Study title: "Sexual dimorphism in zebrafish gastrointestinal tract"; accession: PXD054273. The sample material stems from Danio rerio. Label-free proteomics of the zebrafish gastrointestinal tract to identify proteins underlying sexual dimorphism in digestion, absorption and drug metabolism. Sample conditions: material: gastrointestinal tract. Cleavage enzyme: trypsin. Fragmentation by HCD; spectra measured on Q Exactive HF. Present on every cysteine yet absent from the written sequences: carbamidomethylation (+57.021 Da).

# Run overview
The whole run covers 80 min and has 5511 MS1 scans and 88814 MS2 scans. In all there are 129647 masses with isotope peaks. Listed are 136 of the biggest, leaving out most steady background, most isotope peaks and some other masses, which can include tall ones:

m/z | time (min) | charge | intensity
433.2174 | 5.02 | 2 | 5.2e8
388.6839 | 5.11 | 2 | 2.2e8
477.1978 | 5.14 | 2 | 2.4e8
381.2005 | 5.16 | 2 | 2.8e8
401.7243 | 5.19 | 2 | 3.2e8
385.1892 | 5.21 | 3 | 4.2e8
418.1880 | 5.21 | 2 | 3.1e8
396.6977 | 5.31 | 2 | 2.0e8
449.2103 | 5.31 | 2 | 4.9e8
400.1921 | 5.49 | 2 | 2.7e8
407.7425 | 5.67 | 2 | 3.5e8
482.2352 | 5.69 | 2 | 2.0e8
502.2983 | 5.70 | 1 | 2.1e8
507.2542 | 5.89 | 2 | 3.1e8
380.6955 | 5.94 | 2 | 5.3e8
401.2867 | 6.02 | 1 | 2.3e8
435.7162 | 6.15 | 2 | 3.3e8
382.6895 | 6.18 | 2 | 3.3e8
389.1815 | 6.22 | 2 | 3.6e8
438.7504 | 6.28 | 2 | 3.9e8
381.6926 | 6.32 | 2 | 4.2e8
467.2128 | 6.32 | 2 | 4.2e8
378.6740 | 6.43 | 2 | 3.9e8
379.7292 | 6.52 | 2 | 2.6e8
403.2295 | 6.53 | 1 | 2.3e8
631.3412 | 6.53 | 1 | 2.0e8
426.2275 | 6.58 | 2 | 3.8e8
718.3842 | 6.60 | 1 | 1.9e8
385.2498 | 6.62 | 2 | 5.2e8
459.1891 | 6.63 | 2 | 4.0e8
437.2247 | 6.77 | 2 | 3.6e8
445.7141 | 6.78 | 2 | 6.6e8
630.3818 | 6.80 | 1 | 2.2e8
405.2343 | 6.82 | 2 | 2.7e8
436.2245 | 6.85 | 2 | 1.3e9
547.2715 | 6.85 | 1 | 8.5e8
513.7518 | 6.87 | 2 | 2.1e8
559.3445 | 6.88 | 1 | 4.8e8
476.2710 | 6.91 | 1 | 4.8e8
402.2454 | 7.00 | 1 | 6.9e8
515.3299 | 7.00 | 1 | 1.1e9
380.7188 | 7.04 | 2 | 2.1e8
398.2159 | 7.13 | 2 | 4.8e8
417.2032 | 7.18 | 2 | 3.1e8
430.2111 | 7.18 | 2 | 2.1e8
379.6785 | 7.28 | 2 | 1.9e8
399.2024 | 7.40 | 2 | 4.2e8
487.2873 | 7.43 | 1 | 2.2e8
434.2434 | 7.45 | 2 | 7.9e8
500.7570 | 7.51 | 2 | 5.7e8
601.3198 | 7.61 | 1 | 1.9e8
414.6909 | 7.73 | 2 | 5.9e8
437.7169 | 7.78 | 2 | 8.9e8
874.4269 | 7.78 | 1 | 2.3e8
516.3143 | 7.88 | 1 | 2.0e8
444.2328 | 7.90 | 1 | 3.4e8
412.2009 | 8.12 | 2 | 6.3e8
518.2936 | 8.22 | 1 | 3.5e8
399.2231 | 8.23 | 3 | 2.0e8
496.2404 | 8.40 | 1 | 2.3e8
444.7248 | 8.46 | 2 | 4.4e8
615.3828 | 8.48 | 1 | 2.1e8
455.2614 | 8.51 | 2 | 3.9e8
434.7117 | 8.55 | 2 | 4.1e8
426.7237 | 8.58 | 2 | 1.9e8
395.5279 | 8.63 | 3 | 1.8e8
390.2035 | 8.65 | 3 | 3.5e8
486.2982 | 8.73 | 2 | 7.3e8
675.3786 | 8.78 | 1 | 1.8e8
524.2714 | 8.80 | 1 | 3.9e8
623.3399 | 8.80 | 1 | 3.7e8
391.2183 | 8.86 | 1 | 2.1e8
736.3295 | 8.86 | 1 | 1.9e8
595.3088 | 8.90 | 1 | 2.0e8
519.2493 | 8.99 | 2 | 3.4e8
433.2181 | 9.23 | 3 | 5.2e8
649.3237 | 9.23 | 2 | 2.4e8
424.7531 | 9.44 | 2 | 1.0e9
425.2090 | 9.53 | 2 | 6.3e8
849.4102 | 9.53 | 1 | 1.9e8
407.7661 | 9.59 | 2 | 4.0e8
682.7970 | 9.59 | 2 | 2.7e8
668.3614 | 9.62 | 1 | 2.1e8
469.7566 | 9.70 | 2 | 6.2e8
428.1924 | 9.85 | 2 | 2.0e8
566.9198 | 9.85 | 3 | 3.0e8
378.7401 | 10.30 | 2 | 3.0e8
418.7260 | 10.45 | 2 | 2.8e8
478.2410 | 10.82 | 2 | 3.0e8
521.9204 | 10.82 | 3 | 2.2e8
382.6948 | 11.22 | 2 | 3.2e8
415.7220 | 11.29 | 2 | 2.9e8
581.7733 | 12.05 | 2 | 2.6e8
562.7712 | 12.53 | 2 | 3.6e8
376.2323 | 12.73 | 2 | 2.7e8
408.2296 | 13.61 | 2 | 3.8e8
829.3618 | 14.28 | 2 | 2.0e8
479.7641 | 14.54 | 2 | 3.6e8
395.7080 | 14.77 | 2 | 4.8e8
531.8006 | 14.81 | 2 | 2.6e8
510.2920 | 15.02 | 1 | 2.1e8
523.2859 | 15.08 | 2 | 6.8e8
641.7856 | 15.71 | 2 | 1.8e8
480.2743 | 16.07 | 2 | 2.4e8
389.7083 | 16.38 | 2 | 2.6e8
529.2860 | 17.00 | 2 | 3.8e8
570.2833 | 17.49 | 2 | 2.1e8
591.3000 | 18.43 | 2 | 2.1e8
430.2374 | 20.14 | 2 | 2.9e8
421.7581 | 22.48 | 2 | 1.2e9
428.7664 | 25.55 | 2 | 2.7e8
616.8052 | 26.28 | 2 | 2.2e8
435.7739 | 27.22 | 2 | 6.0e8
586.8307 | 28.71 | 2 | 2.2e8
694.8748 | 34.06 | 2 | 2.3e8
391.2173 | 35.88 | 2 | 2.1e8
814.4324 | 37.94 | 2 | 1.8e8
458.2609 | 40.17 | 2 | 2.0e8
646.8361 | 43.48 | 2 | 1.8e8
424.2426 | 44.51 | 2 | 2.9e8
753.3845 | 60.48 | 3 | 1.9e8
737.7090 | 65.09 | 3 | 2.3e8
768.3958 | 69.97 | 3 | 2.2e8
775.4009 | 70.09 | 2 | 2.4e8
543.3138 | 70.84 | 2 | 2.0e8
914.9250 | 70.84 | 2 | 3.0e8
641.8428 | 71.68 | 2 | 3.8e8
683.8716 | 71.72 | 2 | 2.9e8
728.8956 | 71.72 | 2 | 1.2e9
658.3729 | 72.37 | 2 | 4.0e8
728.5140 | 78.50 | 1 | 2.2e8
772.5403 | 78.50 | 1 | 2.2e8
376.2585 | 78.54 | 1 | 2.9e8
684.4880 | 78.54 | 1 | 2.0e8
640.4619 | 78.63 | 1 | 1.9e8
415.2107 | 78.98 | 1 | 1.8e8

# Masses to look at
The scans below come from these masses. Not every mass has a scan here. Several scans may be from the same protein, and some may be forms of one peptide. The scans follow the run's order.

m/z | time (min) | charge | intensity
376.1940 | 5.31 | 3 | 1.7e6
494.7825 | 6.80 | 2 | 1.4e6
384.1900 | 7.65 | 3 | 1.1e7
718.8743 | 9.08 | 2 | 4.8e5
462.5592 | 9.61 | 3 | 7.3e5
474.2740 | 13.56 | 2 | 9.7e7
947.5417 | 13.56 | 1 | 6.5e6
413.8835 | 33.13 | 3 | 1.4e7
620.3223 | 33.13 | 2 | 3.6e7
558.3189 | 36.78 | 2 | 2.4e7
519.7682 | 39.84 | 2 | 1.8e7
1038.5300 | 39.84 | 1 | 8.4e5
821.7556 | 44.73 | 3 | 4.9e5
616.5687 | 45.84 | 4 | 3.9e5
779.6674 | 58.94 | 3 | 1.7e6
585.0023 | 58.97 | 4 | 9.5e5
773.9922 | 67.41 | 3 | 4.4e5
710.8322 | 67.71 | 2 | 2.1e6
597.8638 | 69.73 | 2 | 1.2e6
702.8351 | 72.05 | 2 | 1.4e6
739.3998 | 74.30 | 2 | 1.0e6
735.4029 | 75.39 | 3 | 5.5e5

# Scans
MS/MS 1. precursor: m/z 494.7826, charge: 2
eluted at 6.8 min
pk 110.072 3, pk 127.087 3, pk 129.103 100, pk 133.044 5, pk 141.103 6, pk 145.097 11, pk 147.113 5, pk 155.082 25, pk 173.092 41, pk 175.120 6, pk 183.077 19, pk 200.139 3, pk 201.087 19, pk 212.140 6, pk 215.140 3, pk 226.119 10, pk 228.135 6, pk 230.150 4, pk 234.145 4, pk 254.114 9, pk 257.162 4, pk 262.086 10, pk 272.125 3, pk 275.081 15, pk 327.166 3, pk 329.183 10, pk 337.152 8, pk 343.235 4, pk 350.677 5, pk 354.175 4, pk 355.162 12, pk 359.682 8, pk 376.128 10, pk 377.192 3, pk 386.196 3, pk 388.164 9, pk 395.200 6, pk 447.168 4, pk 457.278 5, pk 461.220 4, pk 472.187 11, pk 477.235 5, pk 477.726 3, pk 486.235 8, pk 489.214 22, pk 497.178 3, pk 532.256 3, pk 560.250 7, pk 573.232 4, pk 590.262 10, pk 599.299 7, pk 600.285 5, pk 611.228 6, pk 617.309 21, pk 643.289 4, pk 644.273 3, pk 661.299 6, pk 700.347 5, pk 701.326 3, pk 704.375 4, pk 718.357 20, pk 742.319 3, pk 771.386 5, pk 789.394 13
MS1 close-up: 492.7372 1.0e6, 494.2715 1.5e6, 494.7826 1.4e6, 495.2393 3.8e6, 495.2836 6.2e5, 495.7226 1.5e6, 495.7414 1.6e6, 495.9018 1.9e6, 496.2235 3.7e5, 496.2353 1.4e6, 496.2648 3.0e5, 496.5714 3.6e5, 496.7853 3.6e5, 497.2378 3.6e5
Peak labels: none
Matches: none found

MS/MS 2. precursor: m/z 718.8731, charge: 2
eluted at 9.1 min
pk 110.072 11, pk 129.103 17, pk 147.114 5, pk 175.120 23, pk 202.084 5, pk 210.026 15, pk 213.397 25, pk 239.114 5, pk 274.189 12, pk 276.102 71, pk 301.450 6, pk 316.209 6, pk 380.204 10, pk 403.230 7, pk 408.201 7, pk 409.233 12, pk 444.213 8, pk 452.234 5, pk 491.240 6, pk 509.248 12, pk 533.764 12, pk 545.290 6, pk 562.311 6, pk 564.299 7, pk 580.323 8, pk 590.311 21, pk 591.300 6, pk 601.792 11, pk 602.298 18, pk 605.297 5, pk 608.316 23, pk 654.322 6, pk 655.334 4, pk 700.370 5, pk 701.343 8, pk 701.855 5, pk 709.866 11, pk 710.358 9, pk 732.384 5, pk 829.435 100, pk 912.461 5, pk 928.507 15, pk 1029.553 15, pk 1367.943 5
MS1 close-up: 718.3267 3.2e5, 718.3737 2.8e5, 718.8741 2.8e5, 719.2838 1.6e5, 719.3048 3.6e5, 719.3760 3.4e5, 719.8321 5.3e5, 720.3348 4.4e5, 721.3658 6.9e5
Peak labels:
mz,ion
829.435,y7
175.120,y1
608.316,b6
590.311,b6-H2O
129.103,a2
928.507,y8
1029.553,y9
509.248,b5
409.233,y3
110.072,immonium H
709.866,parent-H2O²⁺
380.204,a4
710.358,parent-NH3²⁺
580.323,a6
408.201,b4
491.240,b5-H2O
732.384,y6
239.114,int HT
Matches:
1) GVNHTVPPPEPHR: 99%

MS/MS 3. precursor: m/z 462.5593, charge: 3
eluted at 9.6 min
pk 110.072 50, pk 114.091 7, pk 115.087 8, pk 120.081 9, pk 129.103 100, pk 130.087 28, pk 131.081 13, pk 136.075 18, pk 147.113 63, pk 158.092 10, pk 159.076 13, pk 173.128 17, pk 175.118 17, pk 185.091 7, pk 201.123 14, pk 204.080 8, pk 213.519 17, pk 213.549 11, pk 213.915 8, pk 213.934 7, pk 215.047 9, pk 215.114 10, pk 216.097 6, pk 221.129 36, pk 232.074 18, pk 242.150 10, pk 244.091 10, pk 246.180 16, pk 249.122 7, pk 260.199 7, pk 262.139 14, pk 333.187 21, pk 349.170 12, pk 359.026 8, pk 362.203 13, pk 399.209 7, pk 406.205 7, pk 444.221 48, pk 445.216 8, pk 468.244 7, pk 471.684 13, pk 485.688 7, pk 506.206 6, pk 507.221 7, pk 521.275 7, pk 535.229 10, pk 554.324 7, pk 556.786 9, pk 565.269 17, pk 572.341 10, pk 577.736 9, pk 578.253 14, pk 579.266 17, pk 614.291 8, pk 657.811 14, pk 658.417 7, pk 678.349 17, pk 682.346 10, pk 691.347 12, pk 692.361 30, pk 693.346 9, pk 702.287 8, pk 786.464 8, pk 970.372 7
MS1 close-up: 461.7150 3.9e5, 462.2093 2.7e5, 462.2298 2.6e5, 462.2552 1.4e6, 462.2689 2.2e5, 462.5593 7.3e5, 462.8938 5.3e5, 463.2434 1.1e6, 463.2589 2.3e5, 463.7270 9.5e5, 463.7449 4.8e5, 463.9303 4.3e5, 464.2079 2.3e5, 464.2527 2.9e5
Peak labels:
mz,ion
129.103,y1-H2O
147.113,y1
110.072,immonium H
444.221,y7-NH3²⁺
130.087,y1-NH3
136.075,immonium Y
173.128,y3²⁺
246.180,y2
657.811,y11²⁺
159.076,b2
131.081,a2
471.684,b8²⁺
556.786,y9²⁺
614.291,y10²⁺
521.275,y8²⁺
Matches:
1) ASDAHCHYVVVK: 99%

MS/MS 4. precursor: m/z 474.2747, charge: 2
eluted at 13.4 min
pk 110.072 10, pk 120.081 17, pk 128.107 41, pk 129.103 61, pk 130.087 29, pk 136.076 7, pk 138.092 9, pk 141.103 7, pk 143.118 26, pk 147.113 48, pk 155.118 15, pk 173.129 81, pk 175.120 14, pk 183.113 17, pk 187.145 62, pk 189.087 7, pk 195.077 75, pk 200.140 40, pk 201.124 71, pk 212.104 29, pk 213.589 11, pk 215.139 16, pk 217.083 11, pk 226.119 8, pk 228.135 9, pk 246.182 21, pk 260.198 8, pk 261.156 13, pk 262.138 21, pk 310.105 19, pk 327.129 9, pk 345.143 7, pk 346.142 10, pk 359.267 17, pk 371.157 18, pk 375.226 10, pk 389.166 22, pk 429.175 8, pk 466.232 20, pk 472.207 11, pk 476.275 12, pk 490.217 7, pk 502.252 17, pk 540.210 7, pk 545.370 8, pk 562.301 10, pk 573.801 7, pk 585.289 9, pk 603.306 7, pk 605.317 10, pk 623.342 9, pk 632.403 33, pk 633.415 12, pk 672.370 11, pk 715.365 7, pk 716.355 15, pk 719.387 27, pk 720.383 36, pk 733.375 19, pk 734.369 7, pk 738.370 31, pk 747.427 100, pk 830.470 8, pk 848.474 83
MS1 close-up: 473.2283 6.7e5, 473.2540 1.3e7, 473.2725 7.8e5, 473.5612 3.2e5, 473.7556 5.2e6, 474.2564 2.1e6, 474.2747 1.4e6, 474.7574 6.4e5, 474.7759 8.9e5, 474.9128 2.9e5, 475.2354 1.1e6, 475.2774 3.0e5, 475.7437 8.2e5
Peak labels:
mz,ion
747.427,y7
848.474,y8
173.129,a2
201.124,b2
129.103,y1-H2O
147.113,y1
632.403,y6
130.087,y1-NH3
389.166,int DSSV
246.182,y2
359.267,y3
183.113,b2-H2O
472.207,b5-H2O
545.370,y5
830.470,y8-H2O
490.217,b5
Matches:
1) VTDSSVIVK: 99%

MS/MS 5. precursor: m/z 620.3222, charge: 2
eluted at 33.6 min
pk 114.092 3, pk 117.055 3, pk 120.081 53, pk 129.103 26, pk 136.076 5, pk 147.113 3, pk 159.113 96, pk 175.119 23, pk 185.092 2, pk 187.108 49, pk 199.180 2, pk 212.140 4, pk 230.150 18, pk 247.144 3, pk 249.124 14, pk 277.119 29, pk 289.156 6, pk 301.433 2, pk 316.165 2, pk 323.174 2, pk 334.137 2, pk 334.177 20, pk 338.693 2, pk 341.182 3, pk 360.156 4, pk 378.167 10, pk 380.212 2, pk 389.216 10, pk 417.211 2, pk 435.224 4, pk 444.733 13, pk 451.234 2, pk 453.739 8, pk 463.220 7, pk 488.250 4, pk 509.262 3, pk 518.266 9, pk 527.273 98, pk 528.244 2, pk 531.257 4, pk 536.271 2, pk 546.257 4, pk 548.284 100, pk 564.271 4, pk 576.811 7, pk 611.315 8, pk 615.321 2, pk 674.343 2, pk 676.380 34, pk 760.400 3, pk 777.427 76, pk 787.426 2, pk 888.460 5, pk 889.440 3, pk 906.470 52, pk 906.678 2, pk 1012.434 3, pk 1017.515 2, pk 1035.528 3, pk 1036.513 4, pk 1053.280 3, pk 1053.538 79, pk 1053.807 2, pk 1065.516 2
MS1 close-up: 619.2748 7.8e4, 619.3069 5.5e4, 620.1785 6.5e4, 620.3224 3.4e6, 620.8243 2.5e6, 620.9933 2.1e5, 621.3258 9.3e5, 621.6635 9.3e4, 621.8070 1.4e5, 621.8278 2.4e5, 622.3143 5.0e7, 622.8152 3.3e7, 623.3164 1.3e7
Peak labels:
mz,ion
548.284,y4
527.273,y8²⁺
159.113,a2
1053.538,y8
777.427,y6
120.081,immonium F
906.470,y7
187.108,b2
676.380,y5
277.119,int FE
175.119,y1
334.177,b3
230.150,int TK
249.124,int FE-CO
444.733,y7-H2O²⁺
389.216,y6²⁺
378.167,int FET
518.266,y8-H2O²⁺
453.739,y7²⁺
611.315,parent-H2O²⁺
576.811,y9²⁺
463.220,b4
888.460,y7-H2O
212.140,int TK-H2O
435.224,a4
531.257,y4-NH3
1036.513,y8-NH3
360.156,int FET-H2O
564.271,b5
546.257,b5-H2O
889.440,y7-NH3
247.144,int VF
760.400,y6-NH3
1035.528,y8-H2O
338.693,y5²⁺
316.165,b3-H2O
451.234,y3
536.271,a5
380.212,y6-H2O²⁺
Matches:
1) SVFETKPFER: 99%

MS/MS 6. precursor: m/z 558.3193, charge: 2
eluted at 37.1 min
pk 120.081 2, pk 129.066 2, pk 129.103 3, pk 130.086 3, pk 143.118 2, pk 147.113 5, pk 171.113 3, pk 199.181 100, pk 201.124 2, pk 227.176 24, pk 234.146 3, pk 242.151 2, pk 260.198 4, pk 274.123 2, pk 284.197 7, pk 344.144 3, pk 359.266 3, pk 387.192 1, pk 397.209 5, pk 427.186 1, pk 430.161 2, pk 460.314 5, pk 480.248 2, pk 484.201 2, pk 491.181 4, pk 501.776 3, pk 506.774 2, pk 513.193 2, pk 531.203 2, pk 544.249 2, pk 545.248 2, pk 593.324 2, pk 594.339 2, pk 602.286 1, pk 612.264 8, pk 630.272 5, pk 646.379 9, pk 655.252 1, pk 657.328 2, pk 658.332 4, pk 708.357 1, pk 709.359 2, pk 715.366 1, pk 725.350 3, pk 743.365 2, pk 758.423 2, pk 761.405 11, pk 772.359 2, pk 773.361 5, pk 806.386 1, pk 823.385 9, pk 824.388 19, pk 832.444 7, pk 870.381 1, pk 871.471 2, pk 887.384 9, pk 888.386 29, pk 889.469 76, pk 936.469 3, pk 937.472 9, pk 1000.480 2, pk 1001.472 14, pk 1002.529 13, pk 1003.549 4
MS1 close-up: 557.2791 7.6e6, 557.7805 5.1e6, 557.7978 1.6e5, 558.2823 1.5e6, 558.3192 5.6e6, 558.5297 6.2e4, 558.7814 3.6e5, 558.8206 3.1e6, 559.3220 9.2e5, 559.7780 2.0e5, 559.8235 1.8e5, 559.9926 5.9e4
Peak labels:
mz,ion
199.181,a2
889.469,y9
227.176,b2
761.405,y7
646.379,y6
284.197,b3
832.444,y8
147.113,y1
460.314,y4
260.198,y2
129.103,y1-H2O
171.113,int LG
359.266,y3
501.776,y10²⁺
130.086,y1-NH3
143.118,int LG-CO
201.124,int TV
129.066,int GA
242.151,int LGA
Matches:
1) LLGADGETVIK: 99%
Looks chimeric with: ILDDLM[Oxidation]YSK, 2+, precursor 557.28. Ions: y2 234.146, y3 397.209, y4 544.249, y5 657.328, y6 772.359, y7 887.384

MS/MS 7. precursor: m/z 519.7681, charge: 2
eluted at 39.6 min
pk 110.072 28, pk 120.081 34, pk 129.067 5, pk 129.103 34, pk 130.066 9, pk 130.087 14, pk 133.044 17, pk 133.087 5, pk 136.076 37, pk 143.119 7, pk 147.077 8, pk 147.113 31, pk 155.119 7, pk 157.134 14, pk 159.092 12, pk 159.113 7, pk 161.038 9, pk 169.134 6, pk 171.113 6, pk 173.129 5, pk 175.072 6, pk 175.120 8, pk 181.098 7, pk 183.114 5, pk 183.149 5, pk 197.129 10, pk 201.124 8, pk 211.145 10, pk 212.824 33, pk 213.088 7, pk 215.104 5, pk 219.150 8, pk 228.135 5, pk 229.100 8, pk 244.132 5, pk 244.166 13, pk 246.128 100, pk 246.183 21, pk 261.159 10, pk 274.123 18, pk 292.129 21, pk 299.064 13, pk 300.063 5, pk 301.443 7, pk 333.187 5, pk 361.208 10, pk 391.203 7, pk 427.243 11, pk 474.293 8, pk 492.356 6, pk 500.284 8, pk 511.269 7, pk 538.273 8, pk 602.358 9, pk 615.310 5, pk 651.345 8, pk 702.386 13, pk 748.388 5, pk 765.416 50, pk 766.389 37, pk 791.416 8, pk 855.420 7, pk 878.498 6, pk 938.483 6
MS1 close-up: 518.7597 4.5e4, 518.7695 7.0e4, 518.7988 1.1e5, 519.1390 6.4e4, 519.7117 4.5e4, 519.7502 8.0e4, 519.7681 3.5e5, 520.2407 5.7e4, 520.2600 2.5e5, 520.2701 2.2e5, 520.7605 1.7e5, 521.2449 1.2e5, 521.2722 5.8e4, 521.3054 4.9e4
Peak labels:
mz,ion
246.128,a2
765.416,y6
136.076,immonium Y
129.103,y1-H2O
147.113,y1
246.183,y2
274.123,b2
133.044,a1
130.087,y1-NH3
361.208,y3
602.358,y5
474.293,y4
878.498,y7
748.388,y6-NH3
Matches:
1) CIYQLDVK: 99%

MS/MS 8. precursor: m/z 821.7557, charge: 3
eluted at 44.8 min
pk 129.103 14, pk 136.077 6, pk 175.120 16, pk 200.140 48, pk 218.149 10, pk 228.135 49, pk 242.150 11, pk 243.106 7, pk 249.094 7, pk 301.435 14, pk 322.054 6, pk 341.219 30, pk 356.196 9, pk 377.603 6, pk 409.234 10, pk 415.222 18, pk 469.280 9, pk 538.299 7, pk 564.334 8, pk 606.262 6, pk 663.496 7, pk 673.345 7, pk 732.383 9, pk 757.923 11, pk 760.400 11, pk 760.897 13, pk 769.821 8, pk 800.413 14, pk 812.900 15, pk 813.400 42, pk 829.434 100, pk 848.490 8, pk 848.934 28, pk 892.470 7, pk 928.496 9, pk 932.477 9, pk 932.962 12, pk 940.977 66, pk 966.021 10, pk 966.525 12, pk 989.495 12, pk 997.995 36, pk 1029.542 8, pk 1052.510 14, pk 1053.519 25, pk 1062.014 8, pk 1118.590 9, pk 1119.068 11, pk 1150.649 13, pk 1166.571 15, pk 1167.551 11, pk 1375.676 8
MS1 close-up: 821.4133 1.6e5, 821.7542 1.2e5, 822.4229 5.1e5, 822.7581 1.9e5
Against scan 2, the neutral mass is about 1026.51 Da heavier. The peaks in common include scan 2's y1, y3, y6, y7, y8 and y9.
Peak labels:
mz,ion
829.434,y7
940.977,y17²⁺
228.135,b2
200.140,a2
997.995,y18²⁺
341.219,b3
848.934,y15²⁺
1053.519,y19-NH3²⁺
415.222,y7²⁺
175.120,y1
1166.571,b11-NH3
800.413,y14²⁺
989.495,y18-NH3²⁺
242.150,int LQ
409.234,y3
928.496,y8
356.196,int LQN
732.383,y6
932.477,y17-NH3²⁺
469.280,b4
1029.542,y9
1062.014,y19²⁺
136.077,immonium Y
Matches:
1) NLLQNPSPYGVNHTVPPPEPHR: 99%

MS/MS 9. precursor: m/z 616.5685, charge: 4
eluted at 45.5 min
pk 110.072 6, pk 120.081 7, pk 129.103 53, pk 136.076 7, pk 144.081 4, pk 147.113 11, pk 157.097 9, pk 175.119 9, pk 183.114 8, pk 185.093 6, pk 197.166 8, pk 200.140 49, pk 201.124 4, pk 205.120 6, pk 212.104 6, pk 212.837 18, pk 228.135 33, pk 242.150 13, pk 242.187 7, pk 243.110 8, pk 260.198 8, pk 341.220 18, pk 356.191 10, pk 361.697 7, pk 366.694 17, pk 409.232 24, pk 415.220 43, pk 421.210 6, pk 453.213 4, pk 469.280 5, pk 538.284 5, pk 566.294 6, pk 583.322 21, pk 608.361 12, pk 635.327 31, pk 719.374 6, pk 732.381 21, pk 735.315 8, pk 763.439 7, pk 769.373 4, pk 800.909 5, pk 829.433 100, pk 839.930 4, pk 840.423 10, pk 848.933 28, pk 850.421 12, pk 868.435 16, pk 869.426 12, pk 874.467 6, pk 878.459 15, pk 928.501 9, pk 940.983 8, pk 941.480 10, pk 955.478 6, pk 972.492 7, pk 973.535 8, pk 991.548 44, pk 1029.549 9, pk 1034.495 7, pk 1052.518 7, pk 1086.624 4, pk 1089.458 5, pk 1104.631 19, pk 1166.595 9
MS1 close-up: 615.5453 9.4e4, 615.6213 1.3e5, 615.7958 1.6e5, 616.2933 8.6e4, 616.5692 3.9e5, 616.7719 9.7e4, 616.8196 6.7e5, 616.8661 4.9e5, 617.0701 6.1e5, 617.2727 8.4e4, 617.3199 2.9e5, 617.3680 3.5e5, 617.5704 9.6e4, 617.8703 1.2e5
Same neutral mass as scan 8, in a different charge state. Shared peaks include scan 8's y3, y6, y7, y7²⁺, y8, y9, y15²⁺ and y17²⁺.
Peak labels:
mz,ion
829.433,y7
129.103,int GV-CO
200.140,a2
415.220,y7²⁺
228.135,b2
635.327,y5
848.933,y15²⁺
409.232,y3
732.381,y6
583.322,b5
341.220,b3
366.694,y6²⁺
242.150,int LQ
840.423,y15-NH3²⁺
356.191,int LQN
941.480,y17²⁺ M+1
175.119,y1
928.501,y8
157.097,int GV
1029.549,y9
940.983,y17²⁺
183.114,int TV-H2O
243.110,int QN
136.076,immonium Y
566.294,y15³⁺
205.120,y3²⁺
110.072,immonium H
185.093,int PS
421.210,int PPPE
212.104,int NP
469.280,b4
201.124,int TV
839.930,y15-H2O²⁺
Matches:
1) NLLQNPSPYGVNHTVPPPEPHR: 99%
Looks chimeric with: KIIDEQFVLK, 2+, precursor 616.87. Ions: y1 147.113, b2 242.187, y2 260.198, y6 763.439, b7 874.467, y7 878.459, b8 973.535, y8 991.548, b9 1086.624, y9 1104.631

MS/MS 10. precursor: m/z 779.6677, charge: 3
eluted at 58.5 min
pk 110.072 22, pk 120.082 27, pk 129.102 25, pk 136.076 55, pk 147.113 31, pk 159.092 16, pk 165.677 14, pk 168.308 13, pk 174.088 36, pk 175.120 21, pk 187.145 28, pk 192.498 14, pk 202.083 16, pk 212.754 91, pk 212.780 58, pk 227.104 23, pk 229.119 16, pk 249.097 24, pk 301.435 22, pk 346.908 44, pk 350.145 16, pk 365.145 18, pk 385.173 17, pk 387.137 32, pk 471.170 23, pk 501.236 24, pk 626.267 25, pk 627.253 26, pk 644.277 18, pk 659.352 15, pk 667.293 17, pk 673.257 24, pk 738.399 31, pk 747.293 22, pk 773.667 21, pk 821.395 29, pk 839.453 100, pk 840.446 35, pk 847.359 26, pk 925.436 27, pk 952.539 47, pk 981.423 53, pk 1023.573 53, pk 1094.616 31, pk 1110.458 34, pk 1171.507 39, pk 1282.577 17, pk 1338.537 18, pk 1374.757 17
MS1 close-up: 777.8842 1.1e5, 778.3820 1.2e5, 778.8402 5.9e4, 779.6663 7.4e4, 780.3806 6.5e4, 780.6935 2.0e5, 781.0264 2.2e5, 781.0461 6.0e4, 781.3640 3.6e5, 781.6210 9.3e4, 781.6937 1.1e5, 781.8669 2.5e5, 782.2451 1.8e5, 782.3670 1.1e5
Peak labels:
mz,ion
136.076,immonium Y
981.423,y7
1110.458,y8
147.113,y1
821.395,y6
847.359,y13²⁺
627.253,b5-NH3
129.102,y1-H2O
626.267,b5-H2O
249.097,b2-NH3
471.170,int PEED
110.072,immonium H
773.667,parent-H2O³⁺
1338.537,b11-H2O
644.277,b5
159.092,immonium W
350.145,b3-NH3
Matches:
1) QHTYNPEEDLECYSHTWK: 90%

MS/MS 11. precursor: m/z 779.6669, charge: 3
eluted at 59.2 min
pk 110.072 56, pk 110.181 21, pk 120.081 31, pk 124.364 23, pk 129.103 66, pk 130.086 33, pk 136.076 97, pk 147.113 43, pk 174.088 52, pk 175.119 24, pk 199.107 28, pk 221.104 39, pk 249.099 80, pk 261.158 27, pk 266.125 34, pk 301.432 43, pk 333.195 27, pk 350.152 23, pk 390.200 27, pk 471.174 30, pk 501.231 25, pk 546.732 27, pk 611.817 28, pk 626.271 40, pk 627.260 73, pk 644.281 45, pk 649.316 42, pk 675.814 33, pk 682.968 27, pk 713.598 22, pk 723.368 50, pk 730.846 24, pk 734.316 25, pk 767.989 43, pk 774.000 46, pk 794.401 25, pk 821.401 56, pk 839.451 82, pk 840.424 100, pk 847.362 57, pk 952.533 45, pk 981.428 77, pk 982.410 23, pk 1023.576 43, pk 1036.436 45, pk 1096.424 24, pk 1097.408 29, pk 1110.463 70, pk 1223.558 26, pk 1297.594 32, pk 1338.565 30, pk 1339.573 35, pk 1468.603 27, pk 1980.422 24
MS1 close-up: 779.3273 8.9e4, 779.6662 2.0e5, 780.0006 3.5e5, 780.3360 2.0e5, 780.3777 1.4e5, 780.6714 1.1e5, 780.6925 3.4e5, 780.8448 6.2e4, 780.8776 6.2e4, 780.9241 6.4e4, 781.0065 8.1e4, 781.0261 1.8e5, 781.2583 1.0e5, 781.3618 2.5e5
Same precursor as scan 10. Shared peaks include scan 10's b5, y1, y6, y7, y8 and y13²⁺.
Peak labels:
mz,ion
136.076,immonium Y
249.099,b2-NH3
981.428,y7
627.260,b5-NH3
1110.463,y8
129.103,y1-H2O
847.362,y13²⁺
110.072,immonium H
821.401,y6
774.000,parent-NH3³⁺
644.281,b5
1036.436,y16²⁺
147.113,y1
626.271,b5-H2O
1339.573,y10 M+1
266.125,b2
130.086,y1-NH3
471.174,int PEED
1338.565,y10
1097.408,b9-NH3
546.732,y8-H2O²⁺
333.195,y2
1223.558,y9
734.316,y11²⁺
1096.424,b9-H2O
350.152,b3-NH3
Matches:
1) QHTYNPEEDLECYSHTWK: 99%

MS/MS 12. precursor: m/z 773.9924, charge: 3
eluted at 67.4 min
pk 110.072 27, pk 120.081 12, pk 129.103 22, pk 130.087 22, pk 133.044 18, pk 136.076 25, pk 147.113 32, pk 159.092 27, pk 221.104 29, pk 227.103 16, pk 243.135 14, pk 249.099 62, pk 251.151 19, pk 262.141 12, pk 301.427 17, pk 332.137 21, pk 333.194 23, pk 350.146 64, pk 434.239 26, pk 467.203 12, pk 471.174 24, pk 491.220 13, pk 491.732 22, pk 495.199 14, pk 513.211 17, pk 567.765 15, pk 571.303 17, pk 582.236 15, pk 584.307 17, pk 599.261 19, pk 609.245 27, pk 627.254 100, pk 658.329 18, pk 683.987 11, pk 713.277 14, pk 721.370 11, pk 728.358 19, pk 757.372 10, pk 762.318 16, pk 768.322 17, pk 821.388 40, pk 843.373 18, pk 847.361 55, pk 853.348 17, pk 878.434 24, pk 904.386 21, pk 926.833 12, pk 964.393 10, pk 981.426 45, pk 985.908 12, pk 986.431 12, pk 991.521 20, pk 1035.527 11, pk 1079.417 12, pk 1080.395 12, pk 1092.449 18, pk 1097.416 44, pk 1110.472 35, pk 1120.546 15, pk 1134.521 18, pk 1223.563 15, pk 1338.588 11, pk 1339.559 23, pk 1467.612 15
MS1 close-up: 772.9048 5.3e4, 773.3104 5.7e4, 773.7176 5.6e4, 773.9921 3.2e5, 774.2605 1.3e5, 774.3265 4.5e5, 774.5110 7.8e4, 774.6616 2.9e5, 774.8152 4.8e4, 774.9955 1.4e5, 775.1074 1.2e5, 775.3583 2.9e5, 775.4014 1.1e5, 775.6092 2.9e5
Compared with scan 11, this peptide measures about 17.02 Da lighter. Shared peaks include scan 11's y1, y2, y6, y7, y8, y9, y10 and y13²⁺. Moved by the same mass: scan 11's b2 to 249.099, b5 to 627.254.
Peak labels:
mz,ion
627.254,b5
350.146,b3
249.099,b2
847.361,y13²⁺
981.426,y7
1097.416,b9
821.388,y6
1110.472,y8
147.113,y1
221.104,a2
110.072,immonium H
159.092,immonium W
609.245,b5-H2O
434.239,y3
136.076,immonium Y
471.174,int PEED
333.194,y2
1339.559,b11
130.087,y1-NH3
129.103,y1-H2O
904.386,y14²⁺
332.137,b3-H2O
599.261,a5
658.329,y5
133.044,immonium C(cam)
1092.449,y8-H2O
853.348,b7
768.322,parent-NH3³⁺
513.211,b4
571.303,y4
227.103,int PE
1467.612,y11
1223.563,y9
243.135,int LE
495.199,b4-H2O
491.220,y7²⁺
1079.417,b9-H2O
985.908,y15²⁺
1080.395,b9-NH3
1338.588,y10
964.393,b8-H2O
Matches:
1) [Gln->pyro-Glu]-QHTYNPEEDLECYSHTWK: 99%

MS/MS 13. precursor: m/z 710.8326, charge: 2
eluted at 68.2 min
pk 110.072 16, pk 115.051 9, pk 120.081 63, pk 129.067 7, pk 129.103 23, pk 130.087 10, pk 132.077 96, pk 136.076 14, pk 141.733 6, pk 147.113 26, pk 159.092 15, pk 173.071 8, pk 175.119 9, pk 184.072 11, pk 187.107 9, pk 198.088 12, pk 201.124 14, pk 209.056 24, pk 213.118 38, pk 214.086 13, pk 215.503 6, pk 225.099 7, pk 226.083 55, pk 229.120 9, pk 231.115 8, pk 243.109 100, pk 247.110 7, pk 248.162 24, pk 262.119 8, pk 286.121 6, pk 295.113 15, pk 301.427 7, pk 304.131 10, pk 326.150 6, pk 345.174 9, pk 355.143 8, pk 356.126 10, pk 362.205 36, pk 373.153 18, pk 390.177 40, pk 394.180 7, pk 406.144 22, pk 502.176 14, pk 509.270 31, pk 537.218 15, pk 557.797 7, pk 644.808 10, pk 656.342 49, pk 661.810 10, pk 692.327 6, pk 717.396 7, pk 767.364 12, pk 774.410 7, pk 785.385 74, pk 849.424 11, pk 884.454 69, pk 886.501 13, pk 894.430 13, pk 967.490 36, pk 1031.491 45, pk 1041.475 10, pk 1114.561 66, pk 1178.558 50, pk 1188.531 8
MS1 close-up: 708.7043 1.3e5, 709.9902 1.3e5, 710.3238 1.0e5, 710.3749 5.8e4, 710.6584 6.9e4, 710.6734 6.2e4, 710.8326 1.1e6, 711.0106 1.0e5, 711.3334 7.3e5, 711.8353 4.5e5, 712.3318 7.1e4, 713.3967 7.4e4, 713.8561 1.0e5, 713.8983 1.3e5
Peak labels:
mz,ion
243.109,b2
785.385,y6
884.454,y7
1114.561,y9-CH4SO
120.081,immonium F
226.083,b2-NH3
1178.558,y9
656.342,y5
1031.491,y8
390.177,b3
967.490,y8-CH4SO
362.205,y3
509.270,y4
147.113,y1
248.162,y2
129.103,y1-H2O
373.153,b3-NH3
295.113,int FM[Oxidation]
537.218,b4
201.124,int VE-CO
130.087,y1-NH3
644.808,y10-H2O²⁺
229.120,int VE
262.119,int FN
394.180,int FM[Oxidation]V
247.110,int M[Oxidation]V
225.099,b2-H2O
Matches:
1) NQFM[Oxidation]VEFFNTK: 99%

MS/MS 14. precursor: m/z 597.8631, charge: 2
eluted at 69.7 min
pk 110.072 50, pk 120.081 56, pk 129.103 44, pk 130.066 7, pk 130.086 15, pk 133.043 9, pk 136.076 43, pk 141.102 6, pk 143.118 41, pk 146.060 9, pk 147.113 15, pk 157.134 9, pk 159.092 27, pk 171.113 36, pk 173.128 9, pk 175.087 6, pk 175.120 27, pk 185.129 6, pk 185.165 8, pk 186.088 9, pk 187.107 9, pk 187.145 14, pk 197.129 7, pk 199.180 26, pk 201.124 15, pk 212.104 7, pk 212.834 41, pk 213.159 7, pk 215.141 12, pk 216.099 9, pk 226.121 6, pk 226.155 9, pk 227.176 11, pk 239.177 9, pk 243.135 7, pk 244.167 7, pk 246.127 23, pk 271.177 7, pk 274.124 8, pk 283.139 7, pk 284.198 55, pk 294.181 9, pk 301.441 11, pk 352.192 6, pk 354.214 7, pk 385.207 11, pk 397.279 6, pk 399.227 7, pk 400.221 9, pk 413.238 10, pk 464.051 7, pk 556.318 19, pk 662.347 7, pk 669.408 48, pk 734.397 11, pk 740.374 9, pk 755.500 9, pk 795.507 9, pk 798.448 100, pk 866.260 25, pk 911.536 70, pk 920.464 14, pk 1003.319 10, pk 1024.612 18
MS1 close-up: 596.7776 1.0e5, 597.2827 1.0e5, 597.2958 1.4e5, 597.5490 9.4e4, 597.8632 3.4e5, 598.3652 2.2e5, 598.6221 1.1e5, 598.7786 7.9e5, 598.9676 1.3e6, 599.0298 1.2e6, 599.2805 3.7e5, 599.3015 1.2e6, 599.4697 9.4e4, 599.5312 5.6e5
Peak labels:
mz,ion
798.448,y7
911.536,y8
284.198,b3
669.408,y6
143.118,a2
171.113,b2
556.318,y5
1024.612,y9
400.221,y4
795.507,b7
283.139,int PNA
397.279,b4
Matches:
1) GLLLEIRPNAV: 99%

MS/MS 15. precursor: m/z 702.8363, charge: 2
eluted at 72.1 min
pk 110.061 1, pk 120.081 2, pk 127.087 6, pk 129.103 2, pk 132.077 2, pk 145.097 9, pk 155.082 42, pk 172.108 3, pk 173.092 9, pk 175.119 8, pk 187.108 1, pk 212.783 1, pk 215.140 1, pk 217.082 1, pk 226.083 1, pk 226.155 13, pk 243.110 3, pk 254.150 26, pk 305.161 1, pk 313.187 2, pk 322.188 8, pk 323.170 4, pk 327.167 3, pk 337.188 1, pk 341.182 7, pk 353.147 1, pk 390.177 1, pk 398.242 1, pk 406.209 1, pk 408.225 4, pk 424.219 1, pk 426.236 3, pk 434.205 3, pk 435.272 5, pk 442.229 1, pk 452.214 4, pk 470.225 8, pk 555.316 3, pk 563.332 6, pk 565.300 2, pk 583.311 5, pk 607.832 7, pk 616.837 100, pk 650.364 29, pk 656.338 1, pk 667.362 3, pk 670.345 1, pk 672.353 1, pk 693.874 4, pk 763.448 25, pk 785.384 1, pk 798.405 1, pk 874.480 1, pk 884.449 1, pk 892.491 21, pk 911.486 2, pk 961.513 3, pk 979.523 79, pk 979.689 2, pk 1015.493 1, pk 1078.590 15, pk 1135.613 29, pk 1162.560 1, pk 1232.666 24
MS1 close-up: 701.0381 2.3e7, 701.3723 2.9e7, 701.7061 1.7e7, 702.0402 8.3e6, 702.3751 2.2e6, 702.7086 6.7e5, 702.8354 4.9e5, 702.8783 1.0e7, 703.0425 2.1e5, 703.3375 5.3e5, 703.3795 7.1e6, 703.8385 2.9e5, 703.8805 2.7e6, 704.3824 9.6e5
Against scan 13, the neutral mass is about 15.99 Da lighter. Shared peaks include scan 13's b2, b3, y5, y6 and y7. Shifted by that mass: scan 13's y8 to 1015.493, y9 to 1162.560.
Peak labels:
mz,ion
243.110,b2
120.081,immonium F
129.103,y1-H2O
1015.493,y8
390.177,b3
884.449,y7
226.083,b2-NH3
785.384,y6
656.338,y5
1162.560,y9
Matches:
1) NQFMVEFFNTK: 90%
Looks chimeric with: ATPGVSELSQLFR, 2+, precursor 702.88. Ions: b2 173.092, y1 175.119, y2 322.188, b4 327.167, b5 426.236, y3 435.272, y4 563.332, y5 650.364, y6 763.448, y7 892.491, y8 979.523, y9 1078.590, y10 1135.613, y11 1232.666

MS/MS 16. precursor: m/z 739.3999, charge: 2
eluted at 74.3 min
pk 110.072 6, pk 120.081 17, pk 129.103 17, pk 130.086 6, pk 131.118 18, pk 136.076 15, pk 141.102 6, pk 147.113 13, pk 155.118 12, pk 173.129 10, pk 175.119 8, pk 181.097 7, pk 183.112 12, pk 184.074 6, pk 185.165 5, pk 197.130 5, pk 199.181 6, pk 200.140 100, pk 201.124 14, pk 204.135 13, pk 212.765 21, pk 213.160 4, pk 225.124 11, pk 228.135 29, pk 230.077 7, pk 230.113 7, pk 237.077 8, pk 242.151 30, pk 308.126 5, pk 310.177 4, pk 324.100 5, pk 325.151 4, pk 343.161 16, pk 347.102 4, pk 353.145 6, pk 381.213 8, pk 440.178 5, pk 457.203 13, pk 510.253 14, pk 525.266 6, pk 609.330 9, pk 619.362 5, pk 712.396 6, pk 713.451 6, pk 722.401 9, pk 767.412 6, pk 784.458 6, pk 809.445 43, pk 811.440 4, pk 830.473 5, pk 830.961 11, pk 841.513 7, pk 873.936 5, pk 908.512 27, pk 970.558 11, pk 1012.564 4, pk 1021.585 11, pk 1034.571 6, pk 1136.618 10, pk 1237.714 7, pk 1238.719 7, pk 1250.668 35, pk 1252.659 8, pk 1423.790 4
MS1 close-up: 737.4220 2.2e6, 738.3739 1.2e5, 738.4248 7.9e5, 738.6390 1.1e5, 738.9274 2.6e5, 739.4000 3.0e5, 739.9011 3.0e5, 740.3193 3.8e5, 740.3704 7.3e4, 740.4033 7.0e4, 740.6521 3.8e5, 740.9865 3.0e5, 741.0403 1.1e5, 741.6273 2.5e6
Peak labels:
mz,ion
200.140,a2
809.445,y7
1250.668,y11
228.135,b2
908.512,y8
129.103,y1-H2O
343.161,int IND
136.076,immonium Y
510.253,y4
201.124,int SL
147.113,y1
457.203,b4
183.112,int SL-H2O
1021.585,y9
173.129,int SL-CO
1136.618,y10
609.330,y5
722.401,y6
381.213,y3
230.077,int ND
130.086,y1-NH3
440.178,b4-NH3
185.165,int LV-CO
310.177,y2
325.151,b3-NH3
213.160,int LV
Matches:
1) NINDLVSLVEAYK: 99%

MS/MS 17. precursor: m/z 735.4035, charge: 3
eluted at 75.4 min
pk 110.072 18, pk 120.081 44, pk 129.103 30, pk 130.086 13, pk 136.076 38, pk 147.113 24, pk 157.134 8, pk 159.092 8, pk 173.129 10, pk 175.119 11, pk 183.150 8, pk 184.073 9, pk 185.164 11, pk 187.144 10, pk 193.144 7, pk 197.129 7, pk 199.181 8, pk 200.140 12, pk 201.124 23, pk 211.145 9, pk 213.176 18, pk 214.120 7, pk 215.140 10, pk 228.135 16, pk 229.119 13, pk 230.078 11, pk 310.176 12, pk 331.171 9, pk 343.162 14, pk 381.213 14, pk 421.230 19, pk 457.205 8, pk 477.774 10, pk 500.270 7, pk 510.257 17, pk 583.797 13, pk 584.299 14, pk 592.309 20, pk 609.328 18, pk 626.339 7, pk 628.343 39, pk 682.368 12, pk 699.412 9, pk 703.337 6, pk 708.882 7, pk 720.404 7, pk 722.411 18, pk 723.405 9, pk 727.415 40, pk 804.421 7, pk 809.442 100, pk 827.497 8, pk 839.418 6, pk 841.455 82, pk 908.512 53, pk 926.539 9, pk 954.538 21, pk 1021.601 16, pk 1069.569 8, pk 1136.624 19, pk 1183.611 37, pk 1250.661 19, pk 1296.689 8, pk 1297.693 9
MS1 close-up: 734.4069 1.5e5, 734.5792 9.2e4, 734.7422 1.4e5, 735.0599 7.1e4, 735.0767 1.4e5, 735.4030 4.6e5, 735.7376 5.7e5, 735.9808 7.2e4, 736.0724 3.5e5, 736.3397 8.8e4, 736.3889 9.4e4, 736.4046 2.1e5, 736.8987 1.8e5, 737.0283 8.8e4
Relative to scan 16, this peptide measures about 726.40 Da heavier. Shared peaks include that scan's y4, y5, y6, y7, y8, y9, y10 and y11. Shifted by that mass: that scan's b2 to 954.538 (b9 here), b4 to 1183.611 (b11 here).
Peak labels:
mz,ion
809.442,y7
841.455,b8
908.512,y8
727.415,b7
628.343,b6
136.076,immonium Y
1183.611,b11
129.103,y1-H2O
147.113,y1
201.124,int TV
954.538,b9
592.309,b11²⁺
1250.661,y11
1136.624,y10
421.230,b8²⁺
609.328,y5
722.411,y6
510.257,y4
228.135,int NI
1021.601,y9
584.299,b11-NH3²⁺ M+1
343.162,int IND
381.213,y3
130.086,y1-NH3
229.119,int DL
583.797,b11-NH3²⁺
200.140,int NI-CO
310.176,y2
230.078,int ND
173.129,int TV-CO
477.774,b9²⁺
926.539,a9
1297.693,b12 M+1
331.171,b3
699.412,a7
1296.689,b12
457.205,int NIND
214.120,int VN
Matches:
1) SSRPTVVNINDLVSLVEAYK: 99%

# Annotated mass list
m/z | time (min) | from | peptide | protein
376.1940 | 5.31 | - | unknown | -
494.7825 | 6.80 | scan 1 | unknown | -
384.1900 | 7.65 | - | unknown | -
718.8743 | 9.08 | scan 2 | GVNHTVPPPEPHR | nccrp1
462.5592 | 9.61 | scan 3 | ASDAHCHYVVVK | acox1
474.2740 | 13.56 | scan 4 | VTDSSVIVK | nccrp1
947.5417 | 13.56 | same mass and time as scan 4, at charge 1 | VTDSSVIVK | nccrp1
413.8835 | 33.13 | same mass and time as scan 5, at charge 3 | SVFETKPFER | nccrp1
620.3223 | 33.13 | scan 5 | SVFETKPFER | nccrp1
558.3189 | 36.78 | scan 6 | LLGADGETVIK | nccrp1
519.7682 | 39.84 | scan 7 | CIYQLDVK | nccrp1
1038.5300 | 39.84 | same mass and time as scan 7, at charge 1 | CIYQLDVK | nccrp1
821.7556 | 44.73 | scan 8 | NLLQNPSPYGVNHTVPPPEPHR | nccrp1
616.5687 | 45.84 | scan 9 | NLLQNPSPYGVNHTVPPPEPHR | nccrp1
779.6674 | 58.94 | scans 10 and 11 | QHTYNPEEDLECYSHTWK | nccrp1
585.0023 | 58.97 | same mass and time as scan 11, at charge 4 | QHTYNPEEDLECYSHTWK | nccrp1
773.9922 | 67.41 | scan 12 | [Gln->pyro-Glu]-QHTYNPEEDLECYSHTWK | nccrp1
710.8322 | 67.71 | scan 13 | NQFM[Oxidation]VEFFNTK | nccrp1
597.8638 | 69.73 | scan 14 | GLLLEIRPNAV | acox1
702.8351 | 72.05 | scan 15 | NQFMVEFFNTK | nccrp1
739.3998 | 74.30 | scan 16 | NINDLVSLVEAYK | acox1
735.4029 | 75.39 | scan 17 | SSRPTVVNINDLVSLVEAYK | acox1

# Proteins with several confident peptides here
- Scans 2, 4, 5, 6, 7, 8, 9, 10, 11, 12, 13 and 15: 8 peptides of F-box only protein 50 (nccrp1, Q568V3). These scans cover residues 30-61, 151-187 and 211-230 of its 237 residues.
- Scans 3, 14, 16 and 17: 4 peptides of Acyl-coenzyme A oxidase (acox1, F1R071). These scans cover residues 468-487, 525-536 and 593-603 of its 660 residues.